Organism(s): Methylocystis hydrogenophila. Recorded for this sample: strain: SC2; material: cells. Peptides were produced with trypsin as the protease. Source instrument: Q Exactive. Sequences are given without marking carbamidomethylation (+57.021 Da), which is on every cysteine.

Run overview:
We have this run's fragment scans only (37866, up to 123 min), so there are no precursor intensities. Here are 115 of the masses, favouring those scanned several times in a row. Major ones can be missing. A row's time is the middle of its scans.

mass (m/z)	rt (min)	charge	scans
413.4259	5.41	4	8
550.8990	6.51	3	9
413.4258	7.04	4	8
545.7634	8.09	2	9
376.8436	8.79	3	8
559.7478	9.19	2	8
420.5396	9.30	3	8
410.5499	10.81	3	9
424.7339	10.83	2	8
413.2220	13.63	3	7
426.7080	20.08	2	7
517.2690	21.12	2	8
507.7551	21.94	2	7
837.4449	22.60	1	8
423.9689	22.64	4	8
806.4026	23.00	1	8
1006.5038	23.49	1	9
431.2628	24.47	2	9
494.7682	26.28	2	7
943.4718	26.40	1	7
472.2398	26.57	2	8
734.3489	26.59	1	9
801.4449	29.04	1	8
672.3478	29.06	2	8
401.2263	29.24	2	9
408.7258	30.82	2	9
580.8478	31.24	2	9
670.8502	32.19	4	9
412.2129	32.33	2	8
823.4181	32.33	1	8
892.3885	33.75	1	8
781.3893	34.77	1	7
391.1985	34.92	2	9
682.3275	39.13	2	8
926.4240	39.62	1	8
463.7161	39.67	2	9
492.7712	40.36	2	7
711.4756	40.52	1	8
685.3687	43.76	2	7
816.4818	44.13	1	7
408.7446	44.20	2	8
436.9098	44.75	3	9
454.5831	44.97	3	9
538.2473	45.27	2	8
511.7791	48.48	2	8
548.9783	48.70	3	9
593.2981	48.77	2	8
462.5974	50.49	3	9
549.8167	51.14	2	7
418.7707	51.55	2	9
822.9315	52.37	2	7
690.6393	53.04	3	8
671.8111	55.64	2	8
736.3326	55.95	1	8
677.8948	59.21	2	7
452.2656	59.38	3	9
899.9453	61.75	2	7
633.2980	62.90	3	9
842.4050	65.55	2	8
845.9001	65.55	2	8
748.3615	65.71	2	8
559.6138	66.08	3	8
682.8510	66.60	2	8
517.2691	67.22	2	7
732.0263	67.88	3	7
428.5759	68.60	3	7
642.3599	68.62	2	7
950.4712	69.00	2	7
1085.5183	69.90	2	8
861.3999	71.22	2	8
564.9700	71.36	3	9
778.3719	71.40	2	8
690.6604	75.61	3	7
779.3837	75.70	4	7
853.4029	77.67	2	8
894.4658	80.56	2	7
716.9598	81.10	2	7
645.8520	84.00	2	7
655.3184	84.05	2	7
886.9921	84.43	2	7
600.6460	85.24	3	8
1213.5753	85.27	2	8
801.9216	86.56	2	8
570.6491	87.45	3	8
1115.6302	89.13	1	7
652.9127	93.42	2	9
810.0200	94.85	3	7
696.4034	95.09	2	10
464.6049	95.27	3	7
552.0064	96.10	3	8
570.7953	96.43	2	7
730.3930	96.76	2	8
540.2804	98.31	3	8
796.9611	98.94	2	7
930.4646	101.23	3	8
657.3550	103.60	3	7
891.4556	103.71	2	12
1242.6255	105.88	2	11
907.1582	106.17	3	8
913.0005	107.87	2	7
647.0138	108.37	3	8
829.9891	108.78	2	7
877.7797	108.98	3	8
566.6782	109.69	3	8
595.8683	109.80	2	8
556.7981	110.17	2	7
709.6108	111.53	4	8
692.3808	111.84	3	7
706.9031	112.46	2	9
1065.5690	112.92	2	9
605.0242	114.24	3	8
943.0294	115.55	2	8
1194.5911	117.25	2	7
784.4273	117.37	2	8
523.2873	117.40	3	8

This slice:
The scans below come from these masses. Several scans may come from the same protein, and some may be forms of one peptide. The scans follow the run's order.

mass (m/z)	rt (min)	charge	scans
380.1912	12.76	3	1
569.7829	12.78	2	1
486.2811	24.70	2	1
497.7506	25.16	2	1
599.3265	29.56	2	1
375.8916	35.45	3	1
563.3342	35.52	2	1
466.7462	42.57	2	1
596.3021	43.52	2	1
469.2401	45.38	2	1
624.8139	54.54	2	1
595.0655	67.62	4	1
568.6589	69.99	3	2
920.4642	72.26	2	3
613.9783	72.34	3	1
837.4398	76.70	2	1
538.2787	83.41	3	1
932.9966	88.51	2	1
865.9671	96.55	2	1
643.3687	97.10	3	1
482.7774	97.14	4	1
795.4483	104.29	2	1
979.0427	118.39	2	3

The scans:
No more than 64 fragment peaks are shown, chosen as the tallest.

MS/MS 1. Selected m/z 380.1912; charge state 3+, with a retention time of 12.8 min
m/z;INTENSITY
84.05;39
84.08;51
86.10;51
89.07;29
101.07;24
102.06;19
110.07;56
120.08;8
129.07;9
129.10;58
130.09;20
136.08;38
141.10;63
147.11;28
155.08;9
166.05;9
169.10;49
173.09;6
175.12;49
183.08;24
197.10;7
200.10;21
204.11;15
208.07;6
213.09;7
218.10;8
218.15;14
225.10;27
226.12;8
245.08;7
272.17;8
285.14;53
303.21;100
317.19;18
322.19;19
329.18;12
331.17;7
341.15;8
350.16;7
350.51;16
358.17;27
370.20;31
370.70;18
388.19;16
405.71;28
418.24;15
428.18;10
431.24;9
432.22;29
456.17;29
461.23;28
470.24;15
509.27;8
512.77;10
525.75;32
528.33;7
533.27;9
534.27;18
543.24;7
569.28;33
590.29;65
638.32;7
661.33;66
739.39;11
First choice: AQEAGVHEAAR, 99%
Peak labels: 175.12 y1+; 317.19 y3+; 739.39 y7+; 370.20 y7++; 405.71 y8++; 470.24 y9++; 534.27 y10++; 200.10 b2+; 461.23 y9-H2O++; 525.75 y10-NH3++; 183.08 b2-NH3+; 84.05 E-H2O immonium; 101.07 Q immonium; 102.06 E immonium; 110.07 H immonium

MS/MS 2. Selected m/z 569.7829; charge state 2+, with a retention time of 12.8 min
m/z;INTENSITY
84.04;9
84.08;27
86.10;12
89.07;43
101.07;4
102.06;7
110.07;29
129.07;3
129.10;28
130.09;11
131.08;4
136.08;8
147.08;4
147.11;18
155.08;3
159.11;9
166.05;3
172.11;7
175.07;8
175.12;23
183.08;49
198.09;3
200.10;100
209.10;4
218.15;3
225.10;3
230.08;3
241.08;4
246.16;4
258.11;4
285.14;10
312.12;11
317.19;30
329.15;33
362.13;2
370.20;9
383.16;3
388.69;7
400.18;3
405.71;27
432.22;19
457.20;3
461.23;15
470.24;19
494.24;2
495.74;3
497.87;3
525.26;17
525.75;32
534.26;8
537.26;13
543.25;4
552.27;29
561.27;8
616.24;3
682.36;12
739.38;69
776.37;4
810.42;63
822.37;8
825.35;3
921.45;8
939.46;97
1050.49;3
Same neutral mass as scan 1, in a different charge state and at about the same time. Recurring here: that scan's b2+, y1+, y3+, y7+, y7++, y8++, y9++ and y10++.
First choice: AQEAGVHEAAR, 99%
Peak labels: 175.12 y1+; 246.16 y2+; 317.19 y3+; 682.36 y6+; 739.38 y7+; 370.20 y7++; 810.42 y8+; 405.71 y8++; 939.46 y9+; 470.24 y9++; 534.26 y10++; 200.10 b2+; 329.15 b3+; 400.18 b4+; 457.20 b5+; 822.37 b8+; 921.45 y9-H2O+; 461.23 y9-H2O++; 1050.49 y10-NH3+; 525.26 y10-H2O++; 525.75 y10-NH3++; 183.08 b2-NH3+; 312.12 b3-NH3+; 383.16 b4-NH3+; 172.11 a2+; 561.27 prec-NH3++; 129.07 internal-AG; 258.11 internal-QE; 84.04 E-H2O immonium; 101.07 Q immonium; 102.06 E immonium; 110.07 H immonium

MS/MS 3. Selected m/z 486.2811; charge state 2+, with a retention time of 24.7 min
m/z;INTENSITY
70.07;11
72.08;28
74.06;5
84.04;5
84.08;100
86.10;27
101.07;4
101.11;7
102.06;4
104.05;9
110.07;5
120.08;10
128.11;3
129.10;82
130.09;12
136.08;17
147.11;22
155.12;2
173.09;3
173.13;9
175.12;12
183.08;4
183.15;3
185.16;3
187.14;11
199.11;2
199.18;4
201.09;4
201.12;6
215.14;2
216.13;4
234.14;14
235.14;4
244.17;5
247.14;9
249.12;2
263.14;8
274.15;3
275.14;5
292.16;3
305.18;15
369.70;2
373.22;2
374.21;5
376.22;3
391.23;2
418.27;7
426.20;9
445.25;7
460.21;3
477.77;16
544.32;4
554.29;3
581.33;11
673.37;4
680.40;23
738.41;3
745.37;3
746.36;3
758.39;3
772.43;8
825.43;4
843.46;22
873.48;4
First choice: KYVYIASK, 99%
Peak labels: 147.11 y1+; 234.14 y2+; 305.18 y3+; 418.27 y4+; 581.33 y5+; 680.40 y6+; 843.46 y7+; 292.16 b2+; 738.41 b6+; 129.10 y1-H2O+; 130.09 y1-NH3+; 216.13 y2-H2O+; 201.12 y4-NH3++; 274.15 b2-H2O+; 275.14 b2-NH3+; 374.21 b3-NH3+; 101.11 a1+; 477.77 prec-NH3++; 426.20 internal-YVY; 72.08 V immonium; 84.08 K-NH3 immonium; 86.10 L/I immonium; 136.08 Y immonium

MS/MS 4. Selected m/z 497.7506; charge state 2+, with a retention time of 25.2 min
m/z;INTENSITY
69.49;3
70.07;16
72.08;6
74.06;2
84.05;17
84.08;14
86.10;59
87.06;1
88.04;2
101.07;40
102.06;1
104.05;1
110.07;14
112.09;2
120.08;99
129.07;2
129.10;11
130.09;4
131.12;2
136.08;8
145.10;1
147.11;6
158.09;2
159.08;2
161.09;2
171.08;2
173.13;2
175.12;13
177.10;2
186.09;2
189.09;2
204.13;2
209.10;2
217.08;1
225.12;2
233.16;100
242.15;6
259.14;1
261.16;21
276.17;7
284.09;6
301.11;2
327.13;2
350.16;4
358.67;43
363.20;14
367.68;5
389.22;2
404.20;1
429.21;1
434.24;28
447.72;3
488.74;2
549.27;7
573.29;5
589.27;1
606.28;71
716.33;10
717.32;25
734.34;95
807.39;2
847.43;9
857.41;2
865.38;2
First choice: FLQGDASTR, 99%
Peak labels: 175.12 y1+; 276.17 y2+; 363.20 y3+; 434.24 y4+; 549.27 y5+; 606.28 y6+; 734.34 y7+; 367.68 y7++; 847.43 y8+; 261.16 b2+; 389.22 b3+; 158.09 y1-NH3+; 259.14 y2-NH3+; 716.33 y7-H2O+; 717.32 y7-NH3+; 358.67 y7-H2O++; 429.21 b4-NH3+; 233.16 a2+; 159.08 internal-AS; 161.09 internal-ST-CO; 171.08 internal-ST-H2O; 186.09 internal-QG; 189.09 internal-ST; 242.15 internal-LQ; 301.11 internal-QGD; 74.06 T immonium; 84.05 Q-NH3 immonium; 86.10 L/I immonium; 88.04 D immonium; 101.07 Q immonium; 112.09 R-NH3 immonium; 120.08 F immonium

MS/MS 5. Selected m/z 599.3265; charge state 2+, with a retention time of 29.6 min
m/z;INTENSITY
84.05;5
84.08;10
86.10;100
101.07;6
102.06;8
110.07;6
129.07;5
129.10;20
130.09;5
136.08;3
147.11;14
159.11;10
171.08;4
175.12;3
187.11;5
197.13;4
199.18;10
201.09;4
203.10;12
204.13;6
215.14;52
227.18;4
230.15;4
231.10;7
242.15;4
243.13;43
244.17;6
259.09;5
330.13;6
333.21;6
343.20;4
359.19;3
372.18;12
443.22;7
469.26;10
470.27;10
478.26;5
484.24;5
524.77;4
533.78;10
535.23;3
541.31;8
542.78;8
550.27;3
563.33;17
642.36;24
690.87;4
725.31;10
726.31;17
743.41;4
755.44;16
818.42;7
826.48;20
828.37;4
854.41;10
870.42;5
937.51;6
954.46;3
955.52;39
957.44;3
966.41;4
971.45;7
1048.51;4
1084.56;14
First choice: IEEALTAHSVK, 99%
Peak labels: 147.11 y1+; 333.21 y3+; 470.27 y4+; 541.31 y5+; 642.36 y6+; 755.44 y7+; 826.48 y8+; 955.52 y9+; 478.26 y9++; 1084.56 y10+; 542.78 y10++; 243.13 b2+; 372.18 b3+; 443.22 b4+; 129.10 y1-H2O+; 130.09 y1-NH3+; 937.51 y9-H2O+; 469.26 y9-H2O++; 533.78 y10-H2O++; 215.14 a2+; 159.11 internal-SV-CO; 187.11 internal-SV; 201.09 internal-EA; 231.10 internal-EE-CO; 259.09 internal-EE; 330.13 internal-EEA; 84.05 E-H2O immonium; 84.08 K-NH3 immonium; 86.10 L/I immonium; 102.06 E immonium; 110.07 H immonium

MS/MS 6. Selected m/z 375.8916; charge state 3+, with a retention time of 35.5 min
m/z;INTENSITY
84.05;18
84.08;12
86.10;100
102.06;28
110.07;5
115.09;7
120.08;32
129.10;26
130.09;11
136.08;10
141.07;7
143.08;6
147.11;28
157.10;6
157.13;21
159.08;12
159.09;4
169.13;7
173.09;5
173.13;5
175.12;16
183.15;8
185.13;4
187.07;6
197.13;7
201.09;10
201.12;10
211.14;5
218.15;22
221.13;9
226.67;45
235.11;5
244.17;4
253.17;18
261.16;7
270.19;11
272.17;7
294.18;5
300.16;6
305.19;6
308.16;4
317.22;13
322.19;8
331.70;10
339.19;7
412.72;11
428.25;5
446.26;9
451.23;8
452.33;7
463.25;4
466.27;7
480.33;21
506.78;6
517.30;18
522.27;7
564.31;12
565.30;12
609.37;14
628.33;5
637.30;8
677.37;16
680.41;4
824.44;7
First choice: LRPLEAEVAK, 99%
Peak labels: 147.11 y1+; 218.15 y2+; 317.22 y3+; 446.26 y4+; 517.30 y5+; 270.19 b2+; 480.33 b4+; 609.37 b5+; 305.19 b5++; 680.41 b6+; 129.10 y1-H2O+; 130.09 y1-NH3+; 201.12 y2-NH3+; 428.25 y4-H2O+; 628.33 y6-H2O+; 253.17 b2-NH3+; 175.12 b3-H2O++; 452.33 a4+; 173.09 internal-EA-CO; 183.15 internal-PL-CO; 201.09 internal-EA; 211.14 internal-PL; 300.16 internal-AEV; 84.05 E-H2O immonium; 84.08 K-NH3 immonium; 86.10 L/I immonium; 102.06 E immonium

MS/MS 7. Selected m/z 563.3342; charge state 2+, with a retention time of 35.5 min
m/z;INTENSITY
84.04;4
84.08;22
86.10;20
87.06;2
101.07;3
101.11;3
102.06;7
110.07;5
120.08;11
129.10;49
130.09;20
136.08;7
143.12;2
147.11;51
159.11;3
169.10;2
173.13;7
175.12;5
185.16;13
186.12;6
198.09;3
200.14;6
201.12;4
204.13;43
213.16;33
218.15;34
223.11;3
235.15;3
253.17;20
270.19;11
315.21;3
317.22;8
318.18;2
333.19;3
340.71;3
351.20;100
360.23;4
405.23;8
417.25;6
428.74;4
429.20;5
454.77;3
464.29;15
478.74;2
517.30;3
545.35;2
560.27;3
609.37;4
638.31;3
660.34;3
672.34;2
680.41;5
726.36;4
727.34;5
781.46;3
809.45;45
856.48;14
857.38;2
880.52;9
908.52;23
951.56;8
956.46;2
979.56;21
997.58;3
Same neutral mass as scan 6, in a different charge state and at about the same time. Shared peaks include scan 6's b2+, b5+, b6+, y1+, y2+, y3+ and y5+.
First choice: LRPLEAEVAK, 99%
Peak labels: 147.11 y1+; 218.15 y2+; 317.22 y3+; 517.30 y5+; 856.48 y8+; 428.74 y8++; 270.19 b2+; 609.37 b5+; 680.41 b6+; 340.71 b6++; 809.45 b7+; 405.23 b7++; 908.52 b8+; 454.77 b8++; 979.56 b9+; 129.10 y1-H2O+; 130.09 y1-NH3+; 200.14 y2-H2O+; 201.12 y2-NH3+; 253.17 b2-NH3+; 781.46 a7+; 880.52 a8+; 951.56 a9+; 429.20 internal-EAEV; 84.04 E-H2O immonium; 84.08 K-NH3 immonium; 86.10 L/I immonium; 101.11 K immonium; 102.06 E immonium

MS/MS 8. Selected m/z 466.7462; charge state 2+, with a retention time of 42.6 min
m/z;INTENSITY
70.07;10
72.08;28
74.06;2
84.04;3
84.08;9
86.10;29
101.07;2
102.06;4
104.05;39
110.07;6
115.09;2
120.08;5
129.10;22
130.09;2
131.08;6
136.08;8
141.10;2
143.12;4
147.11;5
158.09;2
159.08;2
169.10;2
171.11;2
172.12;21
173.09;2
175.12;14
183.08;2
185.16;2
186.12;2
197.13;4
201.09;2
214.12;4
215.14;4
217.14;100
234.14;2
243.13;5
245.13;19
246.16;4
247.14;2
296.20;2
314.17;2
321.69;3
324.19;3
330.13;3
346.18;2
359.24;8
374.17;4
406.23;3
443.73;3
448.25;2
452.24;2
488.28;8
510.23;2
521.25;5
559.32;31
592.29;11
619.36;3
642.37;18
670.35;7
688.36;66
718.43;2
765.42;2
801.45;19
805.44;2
First choice: MLEAEIAR, 99%
Peak labels: 175.12 y1+; 246.16 y2+; 359.24 y3+; 488.28 y4+; 559.32 y5+; 688.36 y6+; 801.45 y7+; 245.13 b2+; 374.17 b3+; 158.09 y1-NH3+; 670.35 y6-H2O+; 217.14 a2+; 346.18 a3+; 173.09 internal-EA-CO; 183.08 internal-EA-H2O; 201.09 internal-EA; 215.14 internal-LE-CO; 243.13 internal-LE; 314.17 internal-LEA; 330.13 internal-EAE; 84.04 E-H2O immonium; 86.10 L/I immonium; 102.06 E immonium; 104.05 M immonium

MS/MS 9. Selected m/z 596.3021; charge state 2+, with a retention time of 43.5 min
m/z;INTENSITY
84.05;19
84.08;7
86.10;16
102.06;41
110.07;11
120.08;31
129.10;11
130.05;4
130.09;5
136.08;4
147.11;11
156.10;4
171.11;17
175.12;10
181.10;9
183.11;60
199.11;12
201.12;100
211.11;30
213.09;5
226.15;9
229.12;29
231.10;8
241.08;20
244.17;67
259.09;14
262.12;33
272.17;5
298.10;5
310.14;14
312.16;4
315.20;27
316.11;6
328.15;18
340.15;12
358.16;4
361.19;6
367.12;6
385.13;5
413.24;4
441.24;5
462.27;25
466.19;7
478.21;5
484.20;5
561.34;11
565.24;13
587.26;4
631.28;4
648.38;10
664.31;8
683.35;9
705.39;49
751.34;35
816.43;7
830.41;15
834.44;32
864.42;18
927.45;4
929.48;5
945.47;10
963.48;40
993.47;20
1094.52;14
First choice: EVEEGSVFAPK, 90%
Peak labels: 147.11 y1+; 244.17 y2+; 315.20 y3+; 462.27 y4+; 561.34 y5+; 648.38 y6+; 705.39 y7+; 834.44 y8+; 963.48 y9+; 229.12 b2+; 358.16 b3+; 129.10 y1-H2O+; 130.09 y1-NH3+; 226.15 y2-H2O+; 816.43 y8-H2O+; 945.47 y9-H2O+; 211.11 b2-H2O+; 340.15 b3-H2O+; 102.06 a1+; 201.12 a2+; 231.10 internal-EE-CO; 241.08 internal-EE-H2O; 259.09 internal-EE; 298.10 internal-EEG-H2O; 316.11 internal-EEG; 84.05 E-H2O immonium; 84.08 K-NH3 immonium; 120.08 F immonium

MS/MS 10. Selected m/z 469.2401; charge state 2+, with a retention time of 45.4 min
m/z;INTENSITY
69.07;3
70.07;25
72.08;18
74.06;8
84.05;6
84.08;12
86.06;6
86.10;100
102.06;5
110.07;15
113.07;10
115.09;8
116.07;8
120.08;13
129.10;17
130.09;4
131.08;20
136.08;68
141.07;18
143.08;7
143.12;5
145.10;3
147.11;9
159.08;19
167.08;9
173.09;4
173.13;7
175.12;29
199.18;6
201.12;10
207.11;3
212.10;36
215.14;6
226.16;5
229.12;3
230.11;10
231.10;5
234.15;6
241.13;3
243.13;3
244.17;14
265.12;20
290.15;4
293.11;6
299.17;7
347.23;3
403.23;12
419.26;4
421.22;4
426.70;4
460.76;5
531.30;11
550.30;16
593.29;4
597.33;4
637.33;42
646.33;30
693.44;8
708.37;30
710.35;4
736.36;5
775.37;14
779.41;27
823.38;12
First choice: GTAASFLDR, 99%
Peak labels: 175.12 y1+; 290.15 y2+; 403.23 y3+; 550.30 y4+; 637.33 y5+; 708.37 y6+; 779.41 y7+; 159.08 b2+; 230.11 b3+; 141.07 b2-H2O+; 212.10 b3-H2O+; 131.08 a2+; 115.09 internal-AA-CO; 143.08 internal-AA; 145.10 internal-TA-CO; 173.09 internal-TA; 201.12 internal-LD-CO; 229.12 internal-LD; 74.06 T immonium; 86.10 L/I immonium; 120.08 F immonium

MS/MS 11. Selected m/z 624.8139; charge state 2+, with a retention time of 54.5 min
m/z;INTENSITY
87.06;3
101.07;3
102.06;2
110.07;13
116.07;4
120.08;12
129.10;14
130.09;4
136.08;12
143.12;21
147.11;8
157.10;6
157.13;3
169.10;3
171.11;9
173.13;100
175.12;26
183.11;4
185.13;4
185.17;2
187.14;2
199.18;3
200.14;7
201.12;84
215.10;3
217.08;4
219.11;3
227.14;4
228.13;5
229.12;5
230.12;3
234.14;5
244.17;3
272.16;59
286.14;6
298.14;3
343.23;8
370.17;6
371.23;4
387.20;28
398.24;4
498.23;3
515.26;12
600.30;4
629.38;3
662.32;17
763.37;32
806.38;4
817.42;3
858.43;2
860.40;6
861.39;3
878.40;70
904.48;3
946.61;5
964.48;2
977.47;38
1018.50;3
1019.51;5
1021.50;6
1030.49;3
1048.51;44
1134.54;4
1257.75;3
First choice: SLAVDTFQPDR, 99%
Peak labels: 175.12 y1+; 387.20 y3+; 515.26 y4+; 662.32 y5+; 763.37 y6+; 878.40 y7+; 977.47 y8+; 1048.51 y9+; 201.12 b2+; 272.16 b3+; 371.23 b4+; 370.17 y3-NH3+; 498.23 y4-NH3+; 860.40 y7-H2O+; 1030.49 y9-H2O+; 183.11 b2-H2O+; 173.13 a2+; 244.17 a3+; 343.23 a4+; 143.12 internal-AV-CO; 157.13 internal-LA-CO; 171.11 internal-AV; 185.13 internal-LA; 215.10 internal-VD; 217.08 internal-DT; 286.14 internal-AVD; 101.07 Q immonium; 120.08 F immonium

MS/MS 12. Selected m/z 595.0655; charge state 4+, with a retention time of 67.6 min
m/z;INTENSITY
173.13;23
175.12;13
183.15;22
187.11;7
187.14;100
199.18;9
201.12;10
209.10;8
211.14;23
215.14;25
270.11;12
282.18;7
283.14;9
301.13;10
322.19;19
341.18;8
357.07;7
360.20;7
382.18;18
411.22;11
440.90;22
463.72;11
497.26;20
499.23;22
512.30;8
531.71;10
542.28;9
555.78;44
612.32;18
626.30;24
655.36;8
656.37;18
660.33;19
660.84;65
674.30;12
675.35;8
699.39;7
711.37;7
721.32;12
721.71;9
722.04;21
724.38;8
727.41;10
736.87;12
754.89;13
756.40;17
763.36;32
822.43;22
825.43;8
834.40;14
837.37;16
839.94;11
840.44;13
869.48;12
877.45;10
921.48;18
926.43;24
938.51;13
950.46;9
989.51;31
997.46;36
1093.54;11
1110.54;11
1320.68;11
First choice: TLLAHYGISTPLIAYHEHNAR, 99%
Peak labels: 175.12 y1+; 360.20 y3+; 497.26 y4+; 626.30 y5+; 763.36 y6+; 382.18 y6++; 926.43 y7+; 463.72 y7++; 997.46 y8+; 499.23 y8++; 1110.54 y9+; 555.78 y9++; 612.32 y10++; 1320.68 y11+; 660.84 y11++; 440.90 y11+++; 711.37 y12++; 754.89 y13++; 839.94 y15++; 921.48 y16++; 660.33 y17+++; 721.71 y19+++; 215.14 b2+; 699.39 b6+; 756.40 b7+; 869.48 b8+; 938.51 b9-H2O+; 187.14 a2+; 173.13 internal-IS-CO; 183.15 internal-PL-CO; 201.12 internal-IS; 209.10 internal-AH; 211.14 internal-PL; 301.13 internal-HY; 322.19 internal-LAH; 722.04 y19+++ 13C; 840.44 y15++ 13C

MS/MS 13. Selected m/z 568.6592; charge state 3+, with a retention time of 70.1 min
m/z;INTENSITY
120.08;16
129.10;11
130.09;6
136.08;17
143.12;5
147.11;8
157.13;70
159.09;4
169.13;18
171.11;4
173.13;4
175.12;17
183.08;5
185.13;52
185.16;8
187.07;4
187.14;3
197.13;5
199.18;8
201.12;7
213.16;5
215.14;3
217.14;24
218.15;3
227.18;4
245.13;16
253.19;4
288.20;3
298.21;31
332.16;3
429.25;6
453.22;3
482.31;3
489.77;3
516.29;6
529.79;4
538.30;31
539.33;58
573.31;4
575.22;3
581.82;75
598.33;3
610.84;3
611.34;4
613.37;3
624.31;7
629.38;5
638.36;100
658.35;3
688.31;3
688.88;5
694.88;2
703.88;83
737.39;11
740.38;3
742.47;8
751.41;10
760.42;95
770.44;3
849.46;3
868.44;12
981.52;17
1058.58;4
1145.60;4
First choice: AILMISPARPDGPPIR, 99%
Peak labels: 175.12 y1+; 288.20 y2+; 482.31 y4+; 539.33 y5+; 751.41 y7+; 538.30 y10++; 581.82 y11++; 638.36 y12++; 703.88 y13++; 760.42 y14++; 185.13 b2+; 298.21 b3+; 429.25 b4+; 1058.58 y10-NH3+; 529.79 y10-NH3++; 1145.60 y11-NH3+; 573.31 y11-NH3++; 694.88 y13-H2O++; 157.13 a2+; 173.13 internal-IS-CO; 199.18 internal-IL-CO; 201.12 internal-IS; 217.14 internal-LM-CO; 227.18 internal-IL; 245.13 internal-LM; 332.16 internal-MIS

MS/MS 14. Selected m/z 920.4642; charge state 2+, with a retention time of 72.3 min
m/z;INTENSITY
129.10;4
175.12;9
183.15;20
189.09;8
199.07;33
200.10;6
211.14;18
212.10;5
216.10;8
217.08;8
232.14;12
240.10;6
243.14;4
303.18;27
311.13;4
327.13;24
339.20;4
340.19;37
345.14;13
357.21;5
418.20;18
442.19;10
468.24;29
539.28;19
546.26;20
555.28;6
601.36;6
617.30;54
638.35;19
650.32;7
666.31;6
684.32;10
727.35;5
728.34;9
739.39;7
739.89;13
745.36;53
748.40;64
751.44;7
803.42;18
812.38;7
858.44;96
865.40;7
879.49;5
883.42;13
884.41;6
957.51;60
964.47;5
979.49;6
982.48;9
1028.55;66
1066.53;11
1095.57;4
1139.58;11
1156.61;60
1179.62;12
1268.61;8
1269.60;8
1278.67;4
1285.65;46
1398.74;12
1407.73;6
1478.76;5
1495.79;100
First choice: DTQPLEQAVLQAQDAGR, 99%
Peak labels: 175.12 y1+; 232.14 y2+; 303.18 y3+; 418.20 y4+; 546.26 y5+; 617.30 y6+; 745.36 y7+; 858.44 y8+; 957.51 y9+; 1028.55 y10+; 1156.61 y11+; 1285.65 y12+; 1398.74 y13+; 1495.79 y14+; 748.40 y14++; 217.08 b2+; 345.14 b3+; 442.19 b4+; 555.28 b5+; 684.32 b6+; 812.38 b7+; 883.42 b8+; 982.48 b9+; 1095.57 b10+; 727.35 y7-H2O+; 728.34 y7-NH3+; 1139.58 y11-NH3+; 1478.76 y14-NH3+; 739.39 y14-H2O++; 739.89 y14-NH3++; 803.42 y15-H2O++; 199.07 b2-H2O+; 327.13 b3-H2O+; 666.31 b6-H2O+; 865.40 b8-H2O+; 964.47 b9-H2O+; 189.09 a2+; 183.15 internal-PL-CO; 200.10 internal-QA; 211.14 internal-PL; 243.14 internal-LE; 339.20 internal-QPL; 340.19 internal-PLE; 468.24 internal-QPLE; 539.28 internal-PLEQA; 638.35 internal-PLEQAV

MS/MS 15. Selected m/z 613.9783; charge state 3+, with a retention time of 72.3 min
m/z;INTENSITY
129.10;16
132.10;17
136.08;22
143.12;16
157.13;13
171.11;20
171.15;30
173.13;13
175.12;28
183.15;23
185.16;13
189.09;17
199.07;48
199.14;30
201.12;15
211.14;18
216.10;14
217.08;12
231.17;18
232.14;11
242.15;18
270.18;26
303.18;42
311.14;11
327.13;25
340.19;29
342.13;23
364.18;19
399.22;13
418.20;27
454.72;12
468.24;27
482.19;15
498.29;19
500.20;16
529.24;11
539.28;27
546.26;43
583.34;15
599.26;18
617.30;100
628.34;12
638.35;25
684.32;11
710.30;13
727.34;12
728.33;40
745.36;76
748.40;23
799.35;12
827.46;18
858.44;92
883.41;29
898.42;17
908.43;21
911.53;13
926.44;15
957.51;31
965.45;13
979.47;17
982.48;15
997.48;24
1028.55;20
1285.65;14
The same neutral mass as scan 14, at another charge and at about the same time. Recurring here: scan 14's y5+, y6+, y7+, y8+, y9+, y10+, y12+ and y14++.
First choice: DTQPLEQAVLQAQDAGR, 99%
Peak labels: 175.12 y1+; 232.14 y2+; 303.18 y3+; 418.20 y4+; 546.26 y5+; 617.30 y6+; 745.36 y7+; 858.44 y8+; 957.51 y9+; 1028.55 y10+; 1285.65 y12+; 748.40 y14++; 217.08 b2+; 684.32 b6+; 883.41 b8+; 982.48 b9+; 529.24 y5-NH3+; 727.34 y7-H2O+; 728.33 y7-NH3+; 364.18 y7-H2O++; 199.07 b2-H2O+; 327.13 b3-H2O+; 965.45 b9-NH3+; 189.09 a2+; 143.12 internal-AV-CO; 171.11 internal-AV; 183.15 internal-PL-CO; 211.14 internal-PL; 242.15 internal-LQ; 340.19 internal-PLE; 468.24 internal-QPLE; 539.28 internal-PLEQA; 638.35 internal-PLEQAV

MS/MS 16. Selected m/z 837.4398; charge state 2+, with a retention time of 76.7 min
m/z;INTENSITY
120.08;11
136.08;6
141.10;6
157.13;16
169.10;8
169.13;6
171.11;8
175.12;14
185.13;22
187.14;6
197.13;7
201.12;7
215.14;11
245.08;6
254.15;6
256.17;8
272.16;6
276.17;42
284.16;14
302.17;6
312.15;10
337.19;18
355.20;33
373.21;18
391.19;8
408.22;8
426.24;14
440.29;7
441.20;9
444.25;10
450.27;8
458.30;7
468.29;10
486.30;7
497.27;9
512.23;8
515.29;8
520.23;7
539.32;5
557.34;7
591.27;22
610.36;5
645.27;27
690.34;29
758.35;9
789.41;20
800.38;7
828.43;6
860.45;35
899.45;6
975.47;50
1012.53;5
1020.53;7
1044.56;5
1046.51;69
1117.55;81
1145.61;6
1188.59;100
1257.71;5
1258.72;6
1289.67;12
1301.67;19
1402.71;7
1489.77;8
First choice: ALSTLAAADAVVAEDTR, 99%
Peak labels: 175.12 y1+; 276.17 y2+; 391.19 y3+; 520.23 y4+; 591.27 y5+; 690.34 y6+; 789.41 y7+; 860.45 y8+; 975.47 y9+; 1046.51 y10+; 1117.55 y11+; 1188.59 y12+; 1301.67 y13+; 1402.71 y14+; 185.13 b2+; 272.16 b3+; 373.21 b4+; 486.30 b5+; 557.34 b6+; 254.15 b3-H2O+; 355.20 b4-H2O+; 468.29 b5-H2O+; 539.32 b6-H2O+; 610.36 b7-H2O+; 157.13 a2+; 458.30 a5+; 828.43 prec-H2O++; 171.11 internal-AV; 187.14 internal-TL-CO; 197.13 internal-TL-H2O; 201.12 internal-LS; 215.14 internal-TL; 245.08 internal-ED; 256.17 internal-LAA; 284.16 internal-LST-H2O; 302.17 internal-LST

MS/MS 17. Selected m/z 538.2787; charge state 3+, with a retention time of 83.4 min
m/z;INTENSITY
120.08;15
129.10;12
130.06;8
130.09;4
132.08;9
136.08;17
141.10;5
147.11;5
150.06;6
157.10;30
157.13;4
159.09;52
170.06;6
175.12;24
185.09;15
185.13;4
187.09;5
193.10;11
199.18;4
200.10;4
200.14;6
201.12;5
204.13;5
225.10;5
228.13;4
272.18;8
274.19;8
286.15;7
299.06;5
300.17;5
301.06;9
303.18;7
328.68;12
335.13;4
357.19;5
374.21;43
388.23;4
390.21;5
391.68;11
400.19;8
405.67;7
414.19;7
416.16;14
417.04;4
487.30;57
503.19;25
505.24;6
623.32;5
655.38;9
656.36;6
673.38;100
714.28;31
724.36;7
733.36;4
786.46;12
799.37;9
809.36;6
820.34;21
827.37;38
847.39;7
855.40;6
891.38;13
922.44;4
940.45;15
First choice: DYHSPNLLWLAQR, 99%
Peak labels: 175.12 y1+; 303.18 y2+; 374.21 y3+; 487.30 y4+; 673.38 y5+; 786.46 y6+; 416.16 b3+; 503.19 b4+; 714.28 b6+; 827.37 b7+; 414.19 b7++; 940.45 b8+; 286.15 y2-NH3+; 357.19 y3-NH3+; 656.36 y5-NH3+; 328.68 y5-NH3++; 809.36 b7-H2O+; 405.67 b7-NH3++; 922.44 b8-H2O+; 799.37 a7+; 157.10 internal-SP-CO; 157.13 internal-LA-CO; 185.09 internal-SP; 185.13 internal-LA; 200.10 internal-AQ; 200.14 internal-NL-CO; 225.10 internal-HS; 228.13 internal-NL; 272.18 internal-LW-CO; 300.17 internal-LW; 136.08 Y immonium; 159.09 W immonium

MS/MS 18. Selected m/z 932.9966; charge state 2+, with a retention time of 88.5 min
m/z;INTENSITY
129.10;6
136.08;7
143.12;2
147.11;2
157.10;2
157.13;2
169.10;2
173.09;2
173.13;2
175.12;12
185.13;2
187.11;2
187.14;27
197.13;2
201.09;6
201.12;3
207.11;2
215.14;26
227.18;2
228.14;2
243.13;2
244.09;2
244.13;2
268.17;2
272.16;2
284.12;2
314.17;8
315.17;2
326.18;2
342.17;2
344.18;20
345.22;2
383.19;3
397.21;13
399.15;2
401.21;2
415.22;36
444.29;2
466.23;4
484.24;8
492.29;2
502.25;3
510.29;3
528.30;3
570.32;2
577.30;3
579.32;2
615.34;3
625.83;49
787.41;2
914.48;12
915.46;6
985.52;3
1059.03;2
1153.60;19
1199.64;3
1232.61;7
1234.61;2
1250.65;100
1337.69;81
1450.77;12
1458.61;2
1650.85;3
First choice: TIEALSPPAASYTAFGLR, 99%
Peak labels: 175.12 y1+; 345.22 y3+; 492.29 y4+; 914.48 y8+; 985.52 y9+; 1153.60 y11+; 577.30 y11++; 1250.65 y12+; 625.83 y12++; 1337.69 y13+; 1450.77 y14+; 1650.85 y16+; 215.14 b2+; 344.18 b3+; 415.22 b4+; 528.30 b5+; 615.34 b6+; 197.13 b2-H2O+; 326.18 b3-H2O+; 397.21 b4-H2O+; 510.29 b5-H2O+; 187.14 a2+; 157.13 internal-AL-CO; 169.10 internal-PA; 173.09 internal-TA; 173.13 internal-LS-CO; 185.13 internal-AL; 201.09 internal-EA; 201.12 internal-LS; 243.13 internal-IE; 272.16 internal-ALS; 314.17 internal-IEA; 136.08 Y immonium

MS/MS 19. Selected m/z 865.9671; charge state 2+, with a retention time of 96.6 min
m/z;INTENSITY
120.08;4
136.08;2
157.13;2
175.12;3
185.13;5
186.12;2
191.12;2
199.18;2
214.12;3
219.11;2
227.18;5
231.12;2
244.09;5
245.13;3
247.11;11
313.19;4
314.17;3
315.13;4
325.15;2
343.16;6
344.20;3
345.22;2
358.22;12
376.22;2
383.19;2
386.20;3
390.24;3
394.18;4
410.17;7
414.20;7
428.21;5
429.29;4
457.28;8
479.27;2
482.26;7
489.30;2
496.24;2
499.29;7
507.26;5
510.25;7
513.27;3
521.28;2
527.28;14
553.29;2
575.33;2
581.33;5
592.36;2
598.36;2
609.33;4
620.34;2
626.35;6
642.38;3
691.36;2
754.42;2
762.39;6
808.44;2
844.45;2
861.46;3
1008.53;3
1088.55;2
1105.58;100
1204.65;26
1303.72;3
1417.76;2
First choice: LAENVVPFVAMSQGLR, 99%
Peak labels: 175.12 y1+; 345.22 y3+; 691.36 y6+; 762.39 y7+; 861.46 y8+; 1008.53 y9+; 1105.58 y10+; 553.29 y10++; 1204.65 y11+; 1303.72 y12+; 1417.76 y13+; 185.13 b2+; 314.17 b3+; 428.21 b4+; 527.28 b5+; 626.35 b6+; 1088.55 y10-NH3+; 510.25 b5-NH3+; 609.33 b6-NH3+; 157.13 a2+; 499.29 a5+; 186.12 internal-NV-CO; 214.12 internal-NV; 244.09 internal-EN; 245.13 internal-PF; 313.19 internal-NVV; 315.13 internal-AEN; 325.15 internal-ENV-H2O; 343.16 internal-ENV; 386.20 internal-SQGL; 414.20 internal-AENV; 120.08 F immonium

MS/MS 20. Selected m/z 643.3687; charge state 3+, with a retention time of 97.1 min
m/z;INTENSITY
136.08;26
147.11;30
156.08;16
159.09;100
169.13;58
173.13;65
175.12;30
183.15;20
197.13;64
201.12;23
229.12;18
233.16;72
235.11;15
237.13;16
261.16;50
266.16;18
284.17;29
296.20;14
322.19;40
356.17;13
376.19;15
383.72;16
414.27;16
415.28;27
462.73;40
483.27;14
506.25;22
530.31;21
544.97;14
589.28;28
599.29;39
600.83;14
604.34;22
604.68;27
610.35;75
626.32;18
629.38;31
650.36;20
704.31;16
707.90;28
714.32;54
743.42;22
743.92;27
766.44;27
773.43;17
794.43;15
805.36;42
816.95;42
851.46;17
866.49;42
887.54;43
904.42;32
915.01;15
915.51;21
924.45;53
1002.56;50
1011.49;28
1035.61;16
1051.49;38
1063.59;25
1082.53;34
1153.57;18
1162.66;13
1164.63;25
First choice: VPVFAHLEGIVHVFVHK, 99%
Peak labels: 147.11 y1+; 284.17 y2+; 530.31 y4+; 629.38 y5+; 766.44 y6+; 383.72 y6++; 1035.61 y9+; 707.90 y12++; 743.42 y13++; 816.95 y14++; 544.97 y14+++; 866.49 y15++; 915.01 y16++; 610.35 y16+++; 197.13 b2+; 296.20 b3+; 1063.59 b10+; 1162.66 b11+; 650.36 b12++; 773.43 b14++; 266.16 y2-H2O+; 169.13 a2+; 322.19 internal-AHL; 356.17 internal-FAH; 483.27 internal-VHVF; 915.51 y16++ 13C

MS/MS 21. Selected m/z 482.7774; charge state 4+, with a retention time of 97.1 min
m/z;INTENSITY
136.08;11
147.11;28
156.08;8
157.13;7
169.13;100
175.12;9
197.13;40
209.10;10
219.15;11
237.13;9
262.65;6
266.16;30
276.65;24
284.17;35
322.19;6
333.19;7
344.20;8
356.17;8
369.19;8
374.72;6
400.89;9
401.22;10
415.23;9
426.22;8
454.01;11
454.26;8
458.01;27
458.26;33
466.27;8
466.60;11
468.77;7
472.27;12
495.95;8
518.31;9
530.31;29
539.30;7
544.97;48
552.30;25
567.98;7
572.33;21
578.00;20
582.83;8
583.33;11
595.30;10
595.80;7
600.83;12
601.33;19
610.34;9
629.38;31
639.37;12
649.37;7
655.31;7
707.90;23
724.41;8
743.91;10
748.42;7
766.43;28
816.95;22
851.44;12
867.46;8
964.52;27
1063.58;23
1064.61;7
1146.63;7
The same neutral mass as scan 20, at another charge and at about the same time. Recurring here: that scan's y2+, y4+, y5+, y6+, y12++, y14++, y14+++ and y16+++.
First choice: VPVFAHLEGIVHVFVHK, 99%
Peak labels: 147.11 y1+; 284.17 y2+; 530.31 y4+; 629.38 y5+; 766.43 y6+; 518.31 y9++; 582.83 y10++; 639.37 y11++; 707.90 y12++; 472.27 y12+++; 495.95 y13+++; 816.95 y14++; 544.97 y14+++; 578.00 y15+++; 610.34 y16+++; 458.01 y16++++; 197.13 b2+; 1063.58 b10+; 266.16 y2-H2O+; 1146.63 y10-H2O+; 169.13 a2+; 209.10 internal-AH; 237.13 internal-VH; 322.19 internal-AHL; 344.20 internal-PVF; 356.17 internal-FAH; 415.23 internal-PVFA; 458.26 y16++++ 13C; 583.33 y10++ 13C

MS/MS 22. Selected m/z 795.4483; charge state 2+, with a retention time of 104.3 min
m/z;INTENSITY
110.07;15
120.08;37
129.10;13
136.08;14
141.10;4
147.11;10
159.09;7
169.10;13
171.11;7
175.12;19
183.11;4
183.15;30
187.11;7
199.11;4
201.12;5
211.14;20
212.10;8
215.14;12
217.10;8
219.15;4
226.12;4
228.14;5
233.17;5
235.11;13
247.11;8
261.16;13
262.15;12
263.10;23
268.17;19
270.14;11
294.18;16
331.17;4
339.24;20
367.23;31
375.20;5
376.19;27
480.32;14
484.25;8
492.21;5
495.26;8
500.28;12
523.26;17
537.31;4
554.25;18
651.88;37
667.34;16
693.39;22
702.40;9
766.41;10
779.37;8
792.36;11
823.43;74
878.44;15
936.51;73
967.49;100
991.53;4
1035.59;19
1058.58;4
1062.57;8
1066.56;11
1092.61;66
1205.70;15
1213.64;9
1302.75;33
First choice: VSTPLGVIGVIYESR, 99%
Peak labels: 175.12 y1+; 262.15 y2+; 554.25 y4+; 667.34 y5+; 766.41 y6+; 823.43 y7+; 936.51 y8+; 1035.59 y9+; 1092.61 y10+; 1205.70 y11+; 1302.75 y12+; 651.88 y12++; 702.40 y13++; 187.11 b2+; 693.39 y13-H2O++; 169.10 b2-H2O+; 270.14 b3-H2O+; 537.31 b6-H2O+; 171.11 internal-LG; 183.15 internal-PL-CO; 199.11 internal-TP; 211.14 internal-PL; 268.17 internal-PLG; 367.23 internal-PLGV; 480.32 internal-PLGVI; 136.08 Y immonium

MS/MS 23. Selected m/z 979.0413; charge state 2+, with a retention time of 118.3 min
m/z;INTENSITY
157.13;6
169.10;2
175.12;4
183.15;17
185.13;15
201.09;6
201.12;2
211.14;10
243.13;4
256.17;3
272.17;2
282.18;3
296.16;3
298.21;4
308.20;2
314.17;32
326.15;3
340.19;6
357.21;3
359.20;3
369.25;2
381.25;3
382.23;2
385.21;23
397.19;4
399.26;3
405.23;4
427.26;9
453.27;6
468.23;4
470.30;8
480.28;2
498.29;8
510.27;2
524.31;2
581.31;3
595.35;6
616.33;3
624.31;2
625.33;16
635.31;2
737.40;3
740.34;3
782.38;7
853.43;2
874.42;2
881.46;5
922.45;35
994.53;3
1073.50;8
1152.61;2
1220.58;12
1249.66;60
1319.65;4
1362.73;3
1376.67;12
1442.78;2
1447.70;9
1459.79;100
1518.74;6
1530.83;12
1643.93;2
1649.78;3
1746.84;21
First choice: LAELAPIPGTLVFFESPR, 99%
Peak labels: 175.12 y1+; 272.17 y2+; 359.20 y3+; 635.31 y5+; 782.38 y6+; 881.46 y7+; 994.53 y8+; 1152.61 y10+; 1249.66 y11+; 625.33 y11++; 1362.73 y12+; 1459.79 y13+; 1530.83 y14+; 185.13 b2+; 314.17 b3+; 427.26 b4+; 498.29 b5+; 595.35 b6+; 616.33 y11-H2O++; 296.16 b3-H2O+; 480.28 b5-H2O+; 157.13 a2+; 399.26 a4+; 470.30 a5+; 169.10 internal-AP; 183.15 internal-PI-CO; 201.09 internal-AE; 211.14 internal-PI; 243.13 internal-EL; 282.18 internal-LAP; 308.20 internal-PIP; 385.21 internal-AELA

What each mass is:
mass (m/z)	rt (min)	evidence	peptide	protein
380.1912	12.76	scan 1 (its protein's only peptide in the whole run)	AQEAGVHEAAR	Cobalamin biosynthesis protein CbiG (A0A3G8M403) (rests on one peptide)
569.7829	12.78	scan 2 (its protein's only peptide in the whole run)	AQEAGVHEAAR	Cobalamin biosynthesis protein CbiG (A0A3G8M403) (rests on one peptide)
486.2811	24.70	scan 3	KYVYIASK	PTS sugar transporter subunit IIA (A0A3G8M6B0)
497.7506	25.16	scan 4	FLQGDASTR	tsaE
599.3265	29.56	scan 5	IEEALTAHSVK	rsmI
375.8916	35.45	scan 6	LRPLEAEVAK	Carbohydrate porin (A0ABX6EG17)
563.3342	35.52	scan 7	LRPLEAEVAK	Carbohydrate porin (A0ABX6EG17)
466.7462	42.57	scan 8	MLEAEIAR	Carbohydrate porin (A0ABX6EG17)
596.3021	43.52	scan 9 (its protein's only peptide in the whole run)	EVEEGSVFAPK	hisI (rests on one peptide)
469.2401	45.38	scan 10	GTAASFLDR	proA
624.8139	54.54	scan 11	SLAVDTFQPDR	Carbohydrate porin (A0ABX6EG17)
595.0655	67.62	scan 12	TLLAHYGISTPLIAYHEHNAR	rsmI
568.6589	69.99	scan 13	AILMISPARPDGPPIR	tsaE
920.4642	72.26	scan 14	DTQPLEQAVLQAQDAGR	PTS sugar transporter subunit IIA (A0A3G8M6B0)
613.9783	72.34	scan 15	DTQPLEQAVLQAQDAGR	PTS sugar transporter subunit IIA (A0A3G8M6B0)
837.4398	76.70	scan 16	ALSTLAAADAVVAEDTR	rsmI
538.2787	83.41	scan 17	DYHSPNLLWLAQR	tsaE
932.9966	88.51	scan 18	TIEALSPPAASYTAFGLR	rsmI
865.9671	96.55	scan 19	LAENVVPFVAMSQGLR	tsaE
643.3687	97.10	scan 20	VPVFAHLEGIVHVFVHK	proA
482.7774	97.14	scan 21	VPVFAHLEGIVHVFVHK	proA
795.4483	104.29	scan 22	VSTPLGVIGVIYESR	proA
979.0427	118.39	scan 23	LAELAPIPGTLVFFESPR	rsmI

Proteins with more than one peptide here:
- Scans 3, 14 and 15: 2 peptides of PTS sugar transporter subunit IIA (EHO51_12715, A0A3G8M6B0, Methylocystis rosea). These scans cover residues 104-128 of its 133 residues.
- Scans 4, 13, 17 and 19: 4 peptides of tRNA threonylcarbamoyladenosine biosynthesis protein TsaE (tsaE, A0A3G8M1V1, Methylocystis rosea). These scans cover residues 181-189, 202-217, 228-243 and 373-385 of its 516 residues.
- Scans 5, 12, 16, 18 and 23: 5 peptides of Ribosomal RNA small subunit methyltransferase I (rsmI, A0A3G8M2M5, Methylocystis rosea). These scans cover residues 2-19, 46-62, 66-86, 171-188 and 264-274 of its 304 residues.
- Scans 6, 7, 8 and 11: 3 peptides of Carbohydrate porin (F7D13_01985, A0ABX6EG17, Methylocystis rosea). These scans cover residues 22-39 and 218-228 of its 617 residues.
- Scans 10, 20, 21 and 22: 3 peptides of Gamma-glutamyl phosphate reductase (proA, A0A3G8M9T9, Methylocystis rosea). These scans cover residues 60-68, 111-125 and 219-235 of its 417 residues.